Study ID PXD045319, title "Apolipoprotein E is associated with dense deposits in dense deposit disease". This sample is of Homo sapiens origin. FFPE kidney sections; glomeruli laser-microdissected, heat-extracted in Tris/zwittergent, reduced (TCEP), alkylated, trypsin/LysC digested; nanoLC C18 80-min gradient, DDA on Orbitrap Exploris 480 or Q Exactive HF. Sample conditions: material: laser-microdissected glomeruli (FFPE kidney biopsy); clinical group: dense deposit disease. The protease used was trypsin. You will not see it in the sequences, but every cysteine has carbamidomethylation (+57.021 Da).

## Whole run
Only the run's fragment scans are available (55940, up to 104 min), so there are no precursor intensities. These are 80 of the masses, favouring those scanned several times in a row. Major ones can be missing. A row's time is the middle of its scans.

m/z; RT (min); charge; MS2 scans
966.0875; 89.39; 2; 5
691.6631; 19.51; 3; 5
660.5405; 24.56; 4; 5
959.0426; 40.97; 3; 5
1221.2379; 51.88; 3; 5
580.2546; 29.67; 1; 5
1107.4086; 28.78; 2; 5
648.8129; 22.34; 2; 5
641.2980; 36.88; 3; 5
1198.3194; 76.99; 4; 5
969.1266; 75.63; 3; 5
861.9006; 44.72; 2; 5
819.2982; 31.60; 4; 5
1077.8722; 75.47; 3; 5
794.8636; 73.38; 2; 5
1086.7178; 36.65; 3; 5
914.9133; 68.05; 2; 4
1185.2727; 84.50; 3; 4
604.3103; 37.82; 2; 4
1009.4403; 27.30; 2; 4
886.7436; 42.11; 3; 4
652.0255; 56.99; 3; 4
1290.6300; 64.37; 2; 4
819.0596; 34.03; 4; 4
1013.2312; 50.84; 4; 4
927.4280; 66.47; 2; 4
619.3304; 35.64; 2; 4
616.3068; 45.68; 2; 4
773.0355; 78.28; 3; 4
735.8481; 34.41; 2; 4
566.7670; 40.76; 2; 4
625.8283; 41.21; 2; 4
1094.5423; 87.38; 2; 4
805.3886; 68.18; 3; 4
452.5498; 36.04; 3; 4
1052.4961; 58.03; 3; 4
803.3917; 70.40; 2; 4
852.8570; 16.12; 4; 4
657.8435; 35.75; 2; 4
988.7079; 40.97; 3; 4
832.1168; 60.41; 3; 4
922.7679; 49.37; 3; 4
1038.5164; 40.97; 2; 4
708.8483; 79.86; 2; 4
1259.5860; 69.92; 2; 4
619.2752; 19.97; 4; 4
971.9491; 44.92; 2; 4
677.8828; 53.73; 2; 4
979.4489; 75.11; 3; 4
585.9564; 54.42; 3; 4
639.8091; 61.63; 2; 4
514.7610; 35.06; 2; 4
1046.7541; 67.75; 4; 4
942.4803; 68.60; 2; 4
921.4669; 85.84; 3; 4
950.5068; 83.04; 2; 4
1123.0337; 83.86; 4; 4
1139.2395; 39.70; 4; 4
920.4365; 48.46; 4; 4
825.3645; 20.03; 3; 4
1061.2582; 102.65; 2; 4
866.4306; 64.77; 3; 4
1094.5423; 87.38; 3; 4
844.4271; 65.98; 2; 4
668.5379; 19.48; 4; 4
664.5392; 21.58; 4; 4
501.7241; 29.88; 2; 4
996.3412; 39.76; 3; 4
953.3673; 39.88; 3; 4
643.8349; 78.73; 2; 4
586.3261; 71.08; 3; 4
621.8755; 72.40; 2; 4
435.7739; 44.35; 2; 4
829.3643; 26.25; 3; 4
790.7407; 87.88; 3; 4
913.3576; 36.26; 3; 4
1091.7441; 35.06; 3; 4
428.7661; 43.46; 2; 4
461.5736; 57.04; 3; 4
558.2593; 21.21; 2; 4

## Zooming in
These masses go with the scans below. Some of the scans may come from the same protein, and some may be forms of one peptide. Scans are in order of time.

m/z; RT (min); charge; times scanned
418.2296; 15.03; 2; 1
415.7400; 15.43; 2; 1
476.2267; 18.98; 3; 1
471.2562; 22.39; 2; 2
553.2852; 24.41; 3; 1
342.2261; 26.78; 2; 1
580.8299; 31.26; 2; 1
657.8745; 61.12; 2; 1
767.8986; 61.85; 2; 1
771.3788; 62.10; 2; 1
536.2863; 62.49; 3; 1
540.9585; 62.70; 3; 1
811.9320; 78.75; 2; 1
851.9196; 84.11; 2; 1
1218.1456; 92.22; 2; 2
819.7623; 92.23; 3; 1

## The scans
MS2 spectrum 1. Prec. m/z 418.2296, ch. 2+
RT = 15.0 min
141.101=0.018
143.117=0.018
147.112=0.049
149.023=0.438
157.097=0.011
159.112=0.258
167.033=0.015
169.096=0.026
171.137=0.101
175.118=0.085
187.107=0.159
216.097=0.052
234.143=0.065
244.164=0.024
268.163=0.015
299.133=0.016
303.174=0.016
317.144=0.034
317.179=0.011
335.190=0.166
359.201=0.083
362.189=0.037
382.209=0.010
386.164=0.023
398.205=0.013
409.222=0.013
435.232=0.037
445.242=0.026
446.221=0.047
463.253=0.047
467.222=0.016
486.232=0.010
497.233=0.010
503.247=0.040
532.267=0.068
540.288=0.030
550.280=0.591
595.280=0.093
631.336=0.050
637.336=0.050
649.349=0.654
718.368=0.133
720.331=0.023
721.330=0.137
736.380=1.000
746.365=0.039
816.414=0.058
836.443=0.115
Potential peptides:
1. VSVSQTSK 0.99
Protein: Coagulation factor IX (F9, P00740)
Explained peaks: [(147.112, "y1"), (159.112, "a2"), (169.096, "b2-H2O"), (187.107, "b2"), (216.097, "internal-SQ"), (234.143, "y2"), (268.163, "b3-H2O"), (299.133, "internal-SQT-H2O"), (317.144, "internal-SQT"), (317.179, "y3-H2O"), (335.190, "y3"), (409.222, "prec-H2O++"), (445.242, "y4-H2O"), (446.221, "y4-NH3"), (463.253, "y4"), (532.267, "y5-H2O"), (550.280, "y5"), (631.336, "y6-H2O"), (649.349, "y6"), (718.368, "y7-H2O"), (736.380, "y7")]

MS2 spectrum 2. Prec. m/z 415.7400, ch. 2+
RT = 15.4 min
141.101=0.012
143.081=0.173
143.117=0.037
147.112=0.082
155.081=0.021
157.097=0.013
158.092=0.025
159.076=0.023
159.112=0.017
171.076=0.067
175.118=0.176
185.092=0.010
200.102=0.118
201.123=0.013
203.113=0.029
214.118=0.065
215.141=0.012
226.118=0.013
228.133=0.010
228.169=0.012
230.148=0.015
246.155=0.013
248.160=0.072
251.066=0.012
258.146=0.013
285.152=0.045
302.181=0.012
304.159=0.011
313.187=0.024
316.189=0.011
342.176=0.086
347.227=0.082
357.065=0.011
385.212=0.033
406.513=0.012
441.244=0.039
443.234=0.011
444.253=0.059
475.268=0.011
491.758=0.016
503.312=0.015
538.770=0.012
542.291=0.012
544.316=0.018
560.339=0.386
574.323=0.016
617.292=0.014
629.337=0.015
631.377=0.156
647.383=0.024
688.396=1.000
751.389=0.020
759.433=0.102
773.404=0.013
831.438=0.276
Potential peptides:
1. AAGAGK(+27.99)VTK 0.90
Protein: Elongation factor 1-alpha 1 (EEF1A1, P68104) (or a close relative)
Explained peaks: [(143.081, "b2"), (147.112, "y1"), (200.102, "b3"), (201.123, "internal-VT"), (214.118, "internal-GK(+27.99)"), (230.148, "y2-H2O"), (248.160, "y2"), (313.187, "internal-GK(+27.99)V"), (316.189, "y6++"), (342.176, "internal-GAGK(+27.99)"), (347.227, "y3"), (503.312, "y4"), (560.339, "y5"), (631.377, "y6"), (688.396, "y7"), (759.433, "y8")]

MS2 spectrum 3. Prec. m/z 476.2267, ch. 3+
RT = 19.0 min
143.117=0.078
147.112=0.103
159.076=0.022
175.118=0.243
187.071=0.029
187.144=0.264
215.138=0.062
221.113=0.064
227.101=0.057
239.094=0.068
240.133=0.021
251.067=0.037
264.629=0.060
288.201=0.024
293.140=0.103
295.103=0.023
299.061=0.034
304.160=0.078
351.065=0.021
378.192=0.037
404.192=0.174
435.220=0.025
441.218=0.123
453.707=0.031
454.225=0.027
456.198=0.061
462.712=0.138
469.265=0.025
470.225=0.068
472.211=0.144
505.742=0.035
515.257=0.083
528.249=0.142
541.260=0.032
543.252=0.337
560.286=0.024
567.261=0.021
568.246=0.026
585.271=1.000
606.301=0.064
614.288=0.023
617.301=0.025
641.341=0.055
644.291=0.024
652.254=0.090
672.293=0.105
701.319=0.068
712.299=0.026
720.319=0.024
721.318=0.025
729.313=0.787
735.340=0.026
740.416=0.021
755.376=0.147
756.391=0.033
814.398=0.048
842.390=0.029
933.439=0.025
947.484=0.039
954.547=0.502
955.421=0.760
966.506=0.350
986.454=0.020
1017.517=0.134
Potential peptides: no confident match

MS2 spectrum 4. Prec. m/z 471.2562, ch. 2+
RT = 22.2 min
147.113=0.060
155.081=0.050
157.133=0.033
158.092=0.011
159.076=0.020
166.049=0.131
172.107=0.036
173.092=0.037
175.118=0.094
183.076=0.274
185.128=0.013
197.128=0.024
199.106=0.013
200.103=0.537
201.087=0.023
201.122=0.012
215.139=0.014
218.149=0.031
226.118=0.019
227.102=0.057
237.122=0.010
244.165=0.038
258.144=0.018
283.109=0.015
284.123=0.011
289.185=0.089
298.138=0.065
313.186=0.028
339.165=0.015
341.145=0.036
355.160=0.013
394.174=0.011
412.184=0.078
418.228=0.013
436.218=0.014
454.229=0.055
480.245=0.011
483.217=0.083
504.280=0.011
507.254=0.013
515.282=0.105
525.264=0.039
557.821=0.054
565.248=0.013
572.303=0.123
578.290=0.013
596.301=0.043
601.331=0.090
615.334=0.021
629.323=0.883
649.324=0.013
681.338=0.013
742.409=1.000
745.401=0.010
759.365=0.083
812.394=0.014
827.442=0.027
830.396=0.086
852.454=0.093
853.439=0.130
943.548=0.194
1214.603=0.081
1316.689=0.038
Potential peptides:
1. AQLGGPEAAK 0.99
Protein: Heat shock protein beta-1 (HSPB1, P04792)
Explained peaks: [(147.113, "y1"), (155.081, "internal-GP"), (172.107, "a2"), (173.092, "internal-EA-CO"), (183.076, "b2-NH3"), (199.106, "internal-PE-CO"), (200.103, "b2"), (201.087, "internal-EA"), (201.122, "y2-NH3"), (218.149, "y2"), (227.102, "internal-PE"), (258.144, "y5++"), (284.123, "internal-GPE"), (289.185, "y3"), (298.138, "internal-PEA"), (313.186, "b3"), (341.145, "internal-GGPE"), (355.160, "internal-GPEA"), (418.228, "y4"), (507.254, "b6-NH3"), (515.282, "y5"), (572.303, "y6"), (629.323, "y7"), (742.409, "y8"), (852.454, "y9-H2O"), (853.439, "y9-NH3")]

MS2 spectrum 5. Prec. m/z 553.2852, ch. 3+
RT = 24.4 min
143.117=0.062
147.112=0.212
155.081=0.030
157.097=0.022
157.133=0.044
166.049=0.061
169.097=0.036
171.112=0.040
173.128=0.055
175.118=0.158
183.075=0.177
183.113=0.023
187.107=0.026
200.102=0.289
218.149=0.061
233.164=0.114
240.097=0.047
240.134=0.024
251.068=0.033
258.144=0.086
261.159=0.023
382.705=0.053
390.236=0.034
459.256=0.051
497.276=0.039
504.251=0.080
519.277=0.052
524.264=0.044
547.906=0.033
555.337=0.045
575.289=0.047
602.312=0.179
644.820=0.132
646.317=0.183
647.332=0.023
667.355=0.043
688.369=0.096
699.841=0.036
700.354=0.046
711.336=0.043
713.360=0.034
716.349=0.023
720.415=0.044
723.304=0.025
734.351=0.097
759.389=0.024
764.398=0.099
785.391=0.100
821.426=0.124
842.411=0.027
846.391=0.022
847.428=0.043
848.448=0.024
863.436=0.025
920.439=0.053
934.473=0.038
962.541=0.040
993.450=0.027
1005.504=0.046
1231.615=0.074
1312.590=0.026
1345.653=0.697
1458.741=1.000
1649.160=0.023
Relative to scan 4, the neutral mass is about 716.34 Da heavier. Recurring here: that scan's b2, y1 and y2. Shifted by that mass: that scan's y3 to 1005.504 (y10 here), y5 to 1231.615 (y12 here), y7 to 1345.653 (y14 here), y8 to 1458.741 (y15 here).
Potential peptides:
1. AQLGGPEAAK(+14.02)SDETAAK 0.75
2. AQLGGPEAAKSD(+14.02)ETAAK 0.10
Protein: Heat shock protein beta-1 (HSPB1, P04792)
Explained peaks (best match): [(143.117, "internal-LG-CO"), (147.112, "y1"), (155.081, "internal-GP"), (171.112, "internal-LG"), (183.075, "b2-NH3"), (187.107, "y4-NH3++"), (200.102, "b2"), (218.149, "y2"), (390.236, "y4"), (519.277, "y5"), (644.820, "y13++"), (785.391, "y16-NH3++"), (863.436, "y8"), (934.473, "y9"), (1005.504, "y10"), (1231.615, "y12"), (1345.653, "y14"), (1458.741, "y15")]

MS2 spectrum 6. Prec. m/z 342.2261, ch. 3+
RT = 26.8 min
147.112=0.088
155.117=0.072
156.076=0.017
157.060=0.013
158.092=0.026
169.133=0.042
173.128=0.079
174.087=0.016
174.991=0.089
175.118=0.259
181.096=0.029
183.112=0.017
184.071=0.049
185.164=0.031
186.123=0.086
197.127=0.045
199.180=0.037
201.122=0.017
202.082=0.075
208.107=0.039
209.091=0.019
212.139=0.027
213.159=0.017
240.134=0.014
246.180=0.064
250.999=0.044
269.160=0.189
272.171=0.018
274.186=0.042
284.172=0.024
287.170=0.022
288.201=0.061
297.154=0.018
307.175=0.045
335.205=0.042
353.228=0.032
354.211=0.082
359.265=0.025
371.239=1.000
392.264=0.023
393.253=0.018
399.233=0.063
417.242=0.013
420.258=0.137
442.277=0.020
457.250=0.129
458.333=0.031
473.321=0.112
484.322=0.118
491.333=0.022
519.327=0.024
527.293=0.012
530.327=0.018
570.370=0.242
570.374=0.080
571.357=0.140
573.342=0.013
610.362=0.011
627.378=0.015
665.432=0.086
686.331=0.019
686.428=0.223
Potential peptides:
1. KGGKGLLPVR 0.99
Protein: Insulin receptor-related protein (INSRR, P14616) (or a close relative)
Explained peaks: [(158.092, "y1-NH3"), (175.118, "y1"), (186.123, "b2"), (274.186, "y2"), (353.228, "b4-H2O"), (354.211, "b4-NH3"), (371.239, "b4"), (484.322, "y4")]

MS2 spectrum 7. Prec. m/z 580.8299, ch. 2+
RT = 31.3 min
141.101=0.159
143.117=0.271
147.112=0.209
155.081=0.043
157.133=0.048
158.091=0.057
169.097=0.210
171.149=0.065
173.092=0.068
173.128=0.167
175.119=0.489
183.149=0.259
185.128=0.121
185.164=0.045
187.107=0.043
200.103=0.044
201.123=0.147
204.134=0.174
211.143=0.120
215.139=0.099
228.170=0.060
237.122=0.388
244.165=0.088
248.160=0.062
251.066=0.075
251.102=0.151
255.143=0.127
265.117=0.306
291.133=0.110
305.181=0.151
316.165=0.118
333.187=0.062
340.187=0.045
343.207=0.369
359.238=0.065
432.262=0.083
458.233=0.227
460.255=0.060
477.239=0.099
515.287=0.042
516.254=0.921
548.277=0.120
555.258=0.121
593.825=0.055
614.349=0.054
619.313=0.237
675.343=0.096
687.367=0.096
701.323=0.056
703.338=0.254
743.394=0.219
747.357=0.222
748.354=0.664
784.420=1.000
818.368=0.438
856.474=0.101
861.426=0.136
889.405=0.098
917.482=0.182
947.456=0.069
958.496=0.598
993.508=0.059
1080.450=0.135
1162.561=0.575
Potential peptides:
1. TK(+14.02)DGVVEITGK 0.40
Protein: Heat shock protein beta-1 (HSPB1, P04792), if the peptide is right
Explained peaks: [(147.112, "y1"), (187.107, "y2-NH3"), (204.134, "y2"), (244.165, "b2"), (305.181, "y3"), (614.349, "b6"), (743.394, "b7"), (856.474, "b8")]

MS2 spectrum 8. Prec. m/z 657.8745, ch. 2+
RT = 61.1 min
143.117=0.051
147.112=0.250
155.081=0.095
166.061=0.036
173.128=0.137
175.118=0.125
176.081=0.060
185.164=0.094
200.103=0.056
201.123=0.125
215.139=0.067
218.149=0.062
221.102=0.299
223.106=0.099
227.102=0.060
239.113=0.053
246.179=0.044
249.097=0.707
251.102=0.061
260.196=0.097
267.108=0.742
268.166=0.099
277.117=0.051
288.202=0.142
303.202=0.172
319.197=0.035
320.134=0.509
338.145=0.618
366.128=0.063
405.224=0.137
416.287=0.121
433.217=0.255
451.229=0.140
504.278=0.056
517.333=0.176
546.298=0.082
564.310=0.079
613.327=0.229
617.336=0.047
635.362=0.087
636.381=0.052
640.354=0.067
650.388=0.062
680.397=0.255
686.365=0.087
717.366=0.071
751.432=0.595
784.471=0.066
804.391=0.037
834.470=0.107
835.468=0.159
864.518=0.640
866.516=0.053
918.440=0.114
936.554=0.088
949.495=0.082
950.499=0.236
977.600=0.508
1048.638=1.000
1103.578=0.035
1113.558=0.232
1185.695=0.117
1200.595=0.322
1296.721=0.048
Potential peptides:
1. EHALLAYTLGVK 0.99
Protein: Elongation factor 1-alpha 1 (EEF1A1, P68104) (or a close relative)
Explained peaks: [(147.112, "y1"), (215.139, "internal-TL"), (239.113, "a2"), (246.179, "y2"), (249.097, "b2-H2O"), (267.108, "b2"), (303.202, "y3"), (320.134, "b3-H2O"), (338.145, "b3"), (416.287, "y4"), (433.217, "b4-H2O"), (451.229, "b4"), (517.333, "y5"), (546.298, "b5-H2O"), (564.310, "b5"), (617.336, "b6-H2O"), (680.397, "y6"), (751.432, "y7"), (864.518, "y8"), (977.600, "y9"), (1048.638, "y10"), (1185.695, "y11")]

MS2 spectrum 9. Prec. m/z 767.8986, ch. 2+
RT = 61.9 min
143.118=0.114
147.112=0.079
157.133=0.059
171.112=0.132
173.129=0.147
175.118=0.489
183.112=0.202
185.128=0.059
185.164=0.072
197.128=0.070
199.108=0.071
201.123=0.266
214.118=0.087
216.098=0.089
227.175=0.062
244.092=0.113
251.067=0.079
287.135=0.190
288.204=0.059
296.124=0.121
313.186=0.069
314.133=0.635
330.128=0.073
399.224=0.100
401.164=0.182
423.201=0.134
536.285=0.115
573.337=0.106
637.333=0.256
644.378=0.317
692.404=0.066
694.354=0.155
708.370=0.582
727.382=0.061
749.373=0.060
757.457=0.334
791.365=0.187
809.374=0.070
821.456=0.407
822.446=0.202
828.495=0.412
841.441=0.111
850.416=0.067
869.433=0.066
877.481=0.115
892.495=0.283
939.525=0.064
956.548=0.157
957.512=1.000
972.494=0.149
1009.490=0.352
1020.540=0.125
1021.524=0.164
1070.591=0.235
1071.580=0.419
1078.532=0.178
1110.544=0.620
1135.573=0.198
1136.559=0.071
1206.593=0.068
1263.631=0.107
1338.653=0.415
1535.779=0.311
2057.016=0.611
Potential peptides:
1. ISAGADQALATLTM(+15.99)R 0.99
Protein: Tensin-2 (TNS2, Q63HR2)
Explained peaks: [(173.129, "a2"), (175.118, "y1"), (183.112, "b2-H2O"), (201.123, "b2"), (216.098, "internal-SAG"), (244.092, "internal-GAD"), (287.135, "internal-SAGA"), (313.186, "internal-QAL"), (423.201, "y3"), (536.285, "y4"), (573.337, "y5-CH4SO"), (637.333, "y5"), (708.370, "y6"), (757.457, "y7-CH4SO"), (821.456, "y7"), (828.495, "y8-CH4SO"), (892.495, "y8"), (956.548, "y9-CH4SO"), (1020.540, "y9"), (1071.580, "y10-CH4SO"), (1135.573, "y10"), (1263.631, "y12")]

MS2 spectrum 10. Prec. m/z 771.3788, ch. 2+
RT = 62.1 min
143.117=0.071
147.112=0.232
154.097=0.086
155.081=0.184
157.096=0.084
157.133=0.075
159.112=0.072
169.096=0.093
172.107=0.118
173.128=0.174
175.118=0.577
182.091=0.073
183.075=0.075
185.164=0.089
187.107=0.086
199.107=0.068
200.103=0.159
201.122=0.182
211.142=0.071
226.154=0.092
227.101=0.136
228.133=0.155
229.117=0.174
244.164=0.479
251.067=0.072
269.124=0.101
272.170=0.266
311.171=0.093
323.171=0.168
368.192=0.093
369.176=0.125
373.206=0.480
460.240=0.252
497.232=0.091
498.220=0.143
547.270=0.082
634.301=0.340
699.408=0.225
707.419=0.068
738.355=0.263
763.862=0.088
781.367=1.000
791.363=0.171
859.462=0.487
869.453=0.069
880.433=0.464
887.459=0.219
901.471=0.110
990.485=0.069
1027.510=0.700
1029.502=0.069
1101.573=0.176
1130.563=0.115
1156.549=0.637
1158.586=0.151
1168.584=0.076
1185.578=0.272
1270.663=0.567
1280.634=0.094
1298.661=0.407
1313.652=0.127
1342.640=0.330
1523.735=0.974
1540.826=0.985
Potential peptides:
1. QASVEFVFSSSPEK 0.98
Protein: Tensin-2 (TNS2, Q63HR2)
Explained peaks: [(147.112, "y1"), (172.107, "a2"), (182.091, "b2-H2O"), (183.075, "b2-NH3"), (200.103, "b2"), (269.124, "b3-H2O"), (368.192, "b4-H2O"), (369.176, "b4-NH3"), (373.206, "y3"), (460.240, "y4"), (497.232, "b5-H2O"), (498.220, "b5-NH3"), (547.270, "y5"), (634.301, "y6"), (781.367, "y7"), (880.433, "y8"), (1027.510, "y9"), (1156.549, "y10"), (1342.640, "y12")]

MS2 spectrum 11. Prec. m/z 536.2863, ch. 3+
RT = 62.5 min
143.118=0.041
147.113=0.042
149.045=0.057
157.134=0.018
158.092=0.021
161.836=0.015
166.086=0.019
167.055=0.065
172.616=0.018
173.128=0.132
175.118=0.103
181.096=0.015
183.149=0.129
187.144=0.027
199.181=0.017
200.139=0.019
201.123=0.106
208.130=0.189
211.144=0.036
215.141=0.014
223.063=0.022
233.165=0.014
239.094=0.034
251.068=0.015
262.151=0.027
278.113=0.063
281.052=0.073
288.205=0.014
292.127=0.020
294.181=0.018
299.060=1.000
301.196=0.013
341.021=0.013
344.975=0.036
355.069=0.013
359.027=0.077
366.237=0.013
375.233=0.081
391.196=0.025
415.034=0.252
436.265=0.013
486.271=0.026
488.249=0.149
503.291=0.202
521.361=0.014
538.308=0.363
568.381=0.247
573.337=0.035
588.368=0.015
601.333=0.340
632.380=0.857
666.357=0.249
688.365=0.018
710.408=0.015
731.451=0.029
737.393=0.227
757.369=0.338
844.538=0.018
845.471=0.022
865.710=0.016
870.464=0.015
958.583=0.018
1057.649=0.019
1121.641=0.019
Potential peptides:
1. KLEAAEDIAYQLSR 0.99
Protein: Prohibitin 1 (PHB1, P35232)
Explained peaks: [(158.092, "y1-NH3"), (175.118, "y1"), (262.151, "y2"), (375.233, "y3"), (486.271, "y4-NH3"), (503.291, "y4"), (666.357, "y5"), (737.393, "y6"), (757.369, "b7"), (870.464, "b8")]

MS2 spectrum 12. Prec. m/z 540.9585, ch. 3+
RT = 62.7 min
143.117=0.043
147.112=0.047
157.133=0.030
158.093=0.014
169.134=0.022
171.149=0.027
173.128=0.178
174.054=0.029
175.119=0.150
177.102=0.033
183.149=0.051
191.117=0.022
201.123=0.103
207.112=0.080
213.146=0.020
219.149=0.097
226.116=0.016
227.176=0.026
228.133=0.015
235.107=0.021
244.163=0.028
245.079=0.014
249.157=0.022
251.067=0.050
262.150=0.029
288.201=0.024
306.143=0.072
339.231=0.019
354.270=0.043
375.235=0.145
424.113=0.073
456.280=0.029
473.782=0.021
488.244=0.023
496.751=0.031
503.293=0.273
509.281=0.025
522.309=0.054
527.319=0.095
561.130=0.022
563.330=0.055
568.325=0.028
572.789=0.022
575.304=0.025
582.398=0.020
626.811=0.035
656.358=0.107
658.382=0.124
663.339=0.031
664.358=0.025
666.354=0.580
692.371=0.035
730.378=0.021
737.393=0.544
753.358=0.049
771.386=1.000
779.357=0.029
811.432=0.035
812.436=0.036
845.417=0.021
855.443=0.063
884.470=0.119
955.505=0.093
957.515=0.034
Relative to scan 11, this peptide measures about 14.02 Da heavier. Recurring here: scan 11's y1, y2, y3, y4, y5 and y6. Shifted by that mass: that scan's b7 to 771.386, b8 to 884.470.
Potential peptides:
1. K(+14.02)LEAAEDIAYQLSR 0.90
Protein: Prohibitin 1 (PHB1, P35232)
Explained peaks: [(158.093, "y1-NH3"), (173.128, "internal-LS-CO"), (175.119, "y1"), (201.123, "internal-LS"), (207.112, "internal-AY-CO"), (235.107, "internal-AY"), (262.150, "y2"), (375.235, "y3"), (456.280, "b4"), (503.293, "y4"), (527.319, "b5"), (656.358, "b6"), (666.354, "y5"), (737.393, "y6"), (771.386, "b7"), (884.470, "b8"), (955.505, "b9")]

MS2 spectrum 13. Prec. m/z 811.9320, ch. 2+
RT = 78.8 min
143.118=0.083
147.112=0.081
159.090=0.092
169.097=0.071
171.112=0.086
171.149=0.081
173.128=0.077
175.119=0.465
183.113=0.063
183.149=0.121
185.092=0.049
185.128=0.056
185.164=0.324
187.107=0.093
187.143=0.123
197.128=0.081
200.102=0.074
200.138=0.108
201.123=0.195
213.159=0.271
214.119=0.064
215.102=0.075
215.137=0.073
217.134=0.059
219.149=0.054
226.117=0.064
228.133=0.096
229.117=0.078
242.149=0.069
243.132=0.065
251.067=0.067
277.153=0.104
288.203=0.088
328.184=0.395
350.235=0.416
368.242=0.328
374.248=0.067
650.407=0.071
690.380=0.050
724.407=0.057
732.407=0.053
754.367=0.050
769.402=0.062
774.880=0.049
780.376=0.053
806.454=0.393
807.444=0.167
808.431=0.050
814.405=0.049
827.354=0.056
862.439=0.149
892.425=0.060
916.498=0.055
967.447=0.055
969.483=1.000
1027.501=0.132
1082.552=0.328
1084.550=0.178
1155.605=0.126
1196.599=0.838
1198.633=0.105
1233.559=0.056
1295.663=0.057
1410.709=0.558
Potential peptides:
1. VLDVNLM(+31.99)GTFNVIR 0.90
Protein: 3-hydroxyacyl-CoA dehydrogenase type-2 (HSD17B10, Q99714)
Explained peaks: [(175.119, "y1"), (185.164, "a2"), (187.107, "internal-DV-CO"), (200.138, "internal-NL-CO"), (201.123, "internal-LD-CO"), (213.159, "b2"), (214.119, "internal-VN"), (215.102, "internal-DV"), (228.133, "internal-NL"), (229.117, "internal-LD"), (288.203, "y2"), (328.184, "b3"), (732.407, "y6-NH3"), (806.454, "y7"), (969.483, "y8"), (1082.552, "y9"), (1196.599, "y10"), (1295.663, "y11"), (1410.709, "y12")]

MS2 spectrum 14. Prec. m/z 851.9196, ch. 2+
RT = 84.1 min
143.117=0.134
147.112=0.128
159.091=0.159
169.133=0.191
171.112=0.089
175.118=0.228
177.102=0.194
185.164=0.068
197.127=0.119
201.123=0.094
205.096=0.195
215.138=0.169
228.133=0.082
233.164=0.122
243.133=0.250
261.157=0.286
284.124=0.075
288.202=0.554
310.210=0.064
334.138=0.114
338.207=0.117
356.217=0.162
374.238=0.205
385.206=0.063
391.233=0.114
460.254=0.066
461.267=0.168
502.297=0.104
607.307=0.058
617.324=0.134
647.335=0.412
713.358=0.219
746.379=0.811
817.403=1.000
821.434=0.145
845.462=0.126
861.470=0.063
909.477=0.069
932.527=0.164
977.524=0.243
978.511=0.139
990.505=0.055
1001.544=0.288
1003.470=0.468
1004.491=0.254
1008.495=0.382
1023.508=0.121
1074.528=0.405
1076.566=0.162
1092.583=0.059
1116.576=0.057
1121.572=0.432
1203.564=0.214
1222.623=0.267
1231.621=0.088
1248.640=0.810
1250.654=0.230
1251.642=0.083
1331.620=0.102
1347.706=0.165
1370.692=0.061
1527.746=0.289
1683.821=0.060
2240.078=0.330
Potential peptides:
1. GFEFTLM(+31.99)VVGESGLGK 0.90
Protein: Septin-2 (SEPTIN2, Q15019) (or a close relative)
Explained peaks: [(147.112, "y1"), (177.102, "a2"), (205.096, "b2"), (228.133, "internal-GLG"), (334.138, "b3"), (374.238, "y4"), (385.206, "internal-VVGE"), (461.267, "y5"), (647.335, "y7"), (845.462, "y9"), (1008.495, "y10"), (1121.572, "y11"), (1222.623, "y12")]

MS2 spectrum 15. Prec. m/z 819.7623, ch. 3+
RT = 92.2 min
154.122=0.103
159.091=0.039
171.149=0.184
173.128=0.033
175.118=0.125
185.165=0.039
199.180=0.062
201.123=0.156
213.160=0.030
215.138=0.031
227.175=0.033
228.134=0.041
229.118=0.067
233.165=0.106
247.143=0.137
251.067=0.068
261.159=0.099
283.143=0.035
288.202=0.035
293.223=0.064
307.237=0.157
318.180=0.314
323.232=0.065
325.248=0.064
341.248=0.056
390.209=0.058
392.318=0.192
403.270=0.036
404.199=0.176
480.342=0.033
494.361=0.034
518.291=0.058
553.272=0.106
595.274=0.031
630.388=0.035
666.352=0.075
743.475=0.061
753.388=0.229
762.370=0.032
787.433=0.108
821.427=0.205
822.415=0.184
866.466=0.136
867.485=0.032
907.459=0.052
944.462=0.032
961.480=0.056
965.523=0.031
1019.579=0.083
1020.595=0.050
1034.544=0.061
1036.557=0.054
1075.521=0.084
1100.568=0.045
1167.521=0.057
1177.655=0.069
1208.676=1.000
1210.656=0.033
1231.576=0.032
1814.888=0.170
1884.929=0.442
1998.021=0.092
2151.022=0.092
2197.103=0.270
Potential peptides:
1. LFAQLAGEDAEISAFELQTILR and a sodium ion in place of a proton (+21.982 Da), position not fixed by the fragments 0.90
Protein: Calpain-2 catalytic subunit (CAPN2, P17655)
Explained peaks: [(175.118, "y1"), (233.165, "a2"), (261.159, "b2"), (288.202, "y2"), (630.388, "y5"), (743.475, "y6"), (907.459, "y16++"), (1019.579, "y8"), (1167.521, "b11"), (1177.655, "y10"), (1884.929, "y17"), (1998.021, "y18"), (2197.103, "y20")]

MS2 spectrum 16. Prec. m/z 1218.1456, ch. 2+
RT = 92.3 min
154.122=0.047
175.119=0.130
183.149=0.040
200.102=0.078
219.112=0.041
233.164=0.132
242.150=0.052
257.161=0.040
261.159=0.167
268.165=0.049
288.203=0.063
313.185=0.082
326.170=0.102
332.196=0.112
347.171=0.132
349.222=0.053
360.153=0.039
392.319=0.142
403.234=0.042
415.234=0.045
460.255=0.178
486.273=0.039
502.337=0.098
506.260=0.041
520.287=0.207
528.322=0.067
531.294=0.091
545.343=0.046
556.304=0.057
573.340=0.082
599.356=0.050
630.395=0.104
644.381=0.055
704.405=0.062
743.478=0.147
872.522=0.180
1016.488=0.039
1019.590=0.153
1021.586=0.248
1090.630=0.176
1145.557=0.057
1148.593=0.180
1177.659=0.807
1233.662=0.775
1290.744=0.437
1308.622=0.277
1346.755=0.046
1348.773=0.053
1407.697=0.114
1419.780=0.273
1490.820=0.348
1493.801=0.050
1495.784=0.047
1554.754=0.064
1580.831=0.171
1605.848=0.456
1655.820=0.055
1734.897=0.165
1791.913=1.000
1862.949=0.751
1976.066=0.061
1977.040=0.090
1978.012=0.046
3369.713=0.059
Compared with scan 15, this peptide measures about 21.99 Da lighter. The peaks in common include scan 15's b2, y1, y2, y5, y6, y8 and y10. Moved by the same mass: scan 15's b11 to 1145.557, y17 to 1862.949.
Potential peptides:
1. LFAQLAGEDAEISAFELQTILR 0.99
Protein: Calpain-2 catalytic subunit (CAPN2, P17655)
Explained peaks: [(175.119, "y1"), (200.102, "internal-AQ"), (219.112, "internal-FA"), (233.164, "a2"), (242.150, "internal-QL"), (261.159, "b2"), (288.203, "y2"), (313.185, "internal-AQL"), (332.196, "b3"), (347.171, "internal-FAQ"), (460.255, "b4"), (502.337, "y4"), (545.343, "a5"), (573.340, "b5"), (630.395, "y5"), (644.381, "b6"), (743.478, "y6"), (872.522, "y7"), (1019.590, "y8"), (1090.630, "y9"), (1145.557, "b11"), (1177.659, "y10"), (1290.744, "y11"), (1419.780, "y12"), (1490.820, "y13"), (1605.848, "y14"), (1734.897, "y15"), (1791.913, "y16"), (1862.949, "y17")]

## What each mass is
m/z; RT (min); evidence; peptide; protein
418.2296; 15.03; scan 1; VSVSQTSK; F9
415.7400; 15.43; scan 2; AAGAGK(+27.99)VTK; EEF1A1 (or a close relative)
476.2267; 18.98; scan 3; unassigned; -
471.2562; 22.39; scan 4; AQLGGPEAAK; HSPB1
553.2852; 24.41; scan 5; AQLGGPEAAK(+14.02)SDETAAK (site uncertain); HSPB1
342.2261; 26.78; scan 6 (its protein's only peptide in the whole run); KGGKGLLPVR; INSRR (or a close relative) (rests on one peptide)
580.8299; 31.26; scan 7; TK(+14.02)DGVVEITGK (only a guess); HSPB1, if the peptide is right
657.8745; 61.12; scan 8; EHALLAYTLGVK; EEF1A1 (or a close relative)
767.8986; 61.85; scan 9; ISAGADQALATLTM(+15.99)R; TNS2
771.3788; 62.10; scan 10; QASVEFVFSSSPEK; TNS2
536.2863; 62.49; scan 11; KLEAAEDIAYQLSR; PHB1
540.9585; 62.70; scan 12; K(+14.02)LEAAEDIAYQLSR; PHB1
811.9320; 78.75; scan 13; VLDVNLM(+31.99)GTFNVIR; HSD17B10
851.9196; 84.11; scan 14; GFEFTLM(+31.99)VVGESGLGK; SEPTIN2 (or a close relative)
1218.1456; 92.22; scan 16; LFAQLAGEDAEISAFELQTILR; CAPN2
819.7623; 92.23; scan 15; LFAQLAGEDAEISAFELQTILR + a sodium ion in place of a proton (+21.982 Da) (site open); CAPN2

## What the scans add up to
- Scans 2 and 8: 2 peptides of Elongation factor 1-alpha 1 (EEF1A1, P68104). These scans cover residues 135-146 and 445-453 of its 462 residues. Each could also come from a close relative.
- Scans 4 and 5: 2 peptides of Heat shock protein beta-1 (HSPB1, P04792). These scans cover residues 189-205 of its 205 residues. Scan 7 may belong here too.
- Scans 9 and 10: 2 peptides of Tensin-2 (TNS2, Q63HR2). These scans cover residues 251-265 and 415-428 of its 1409 residues.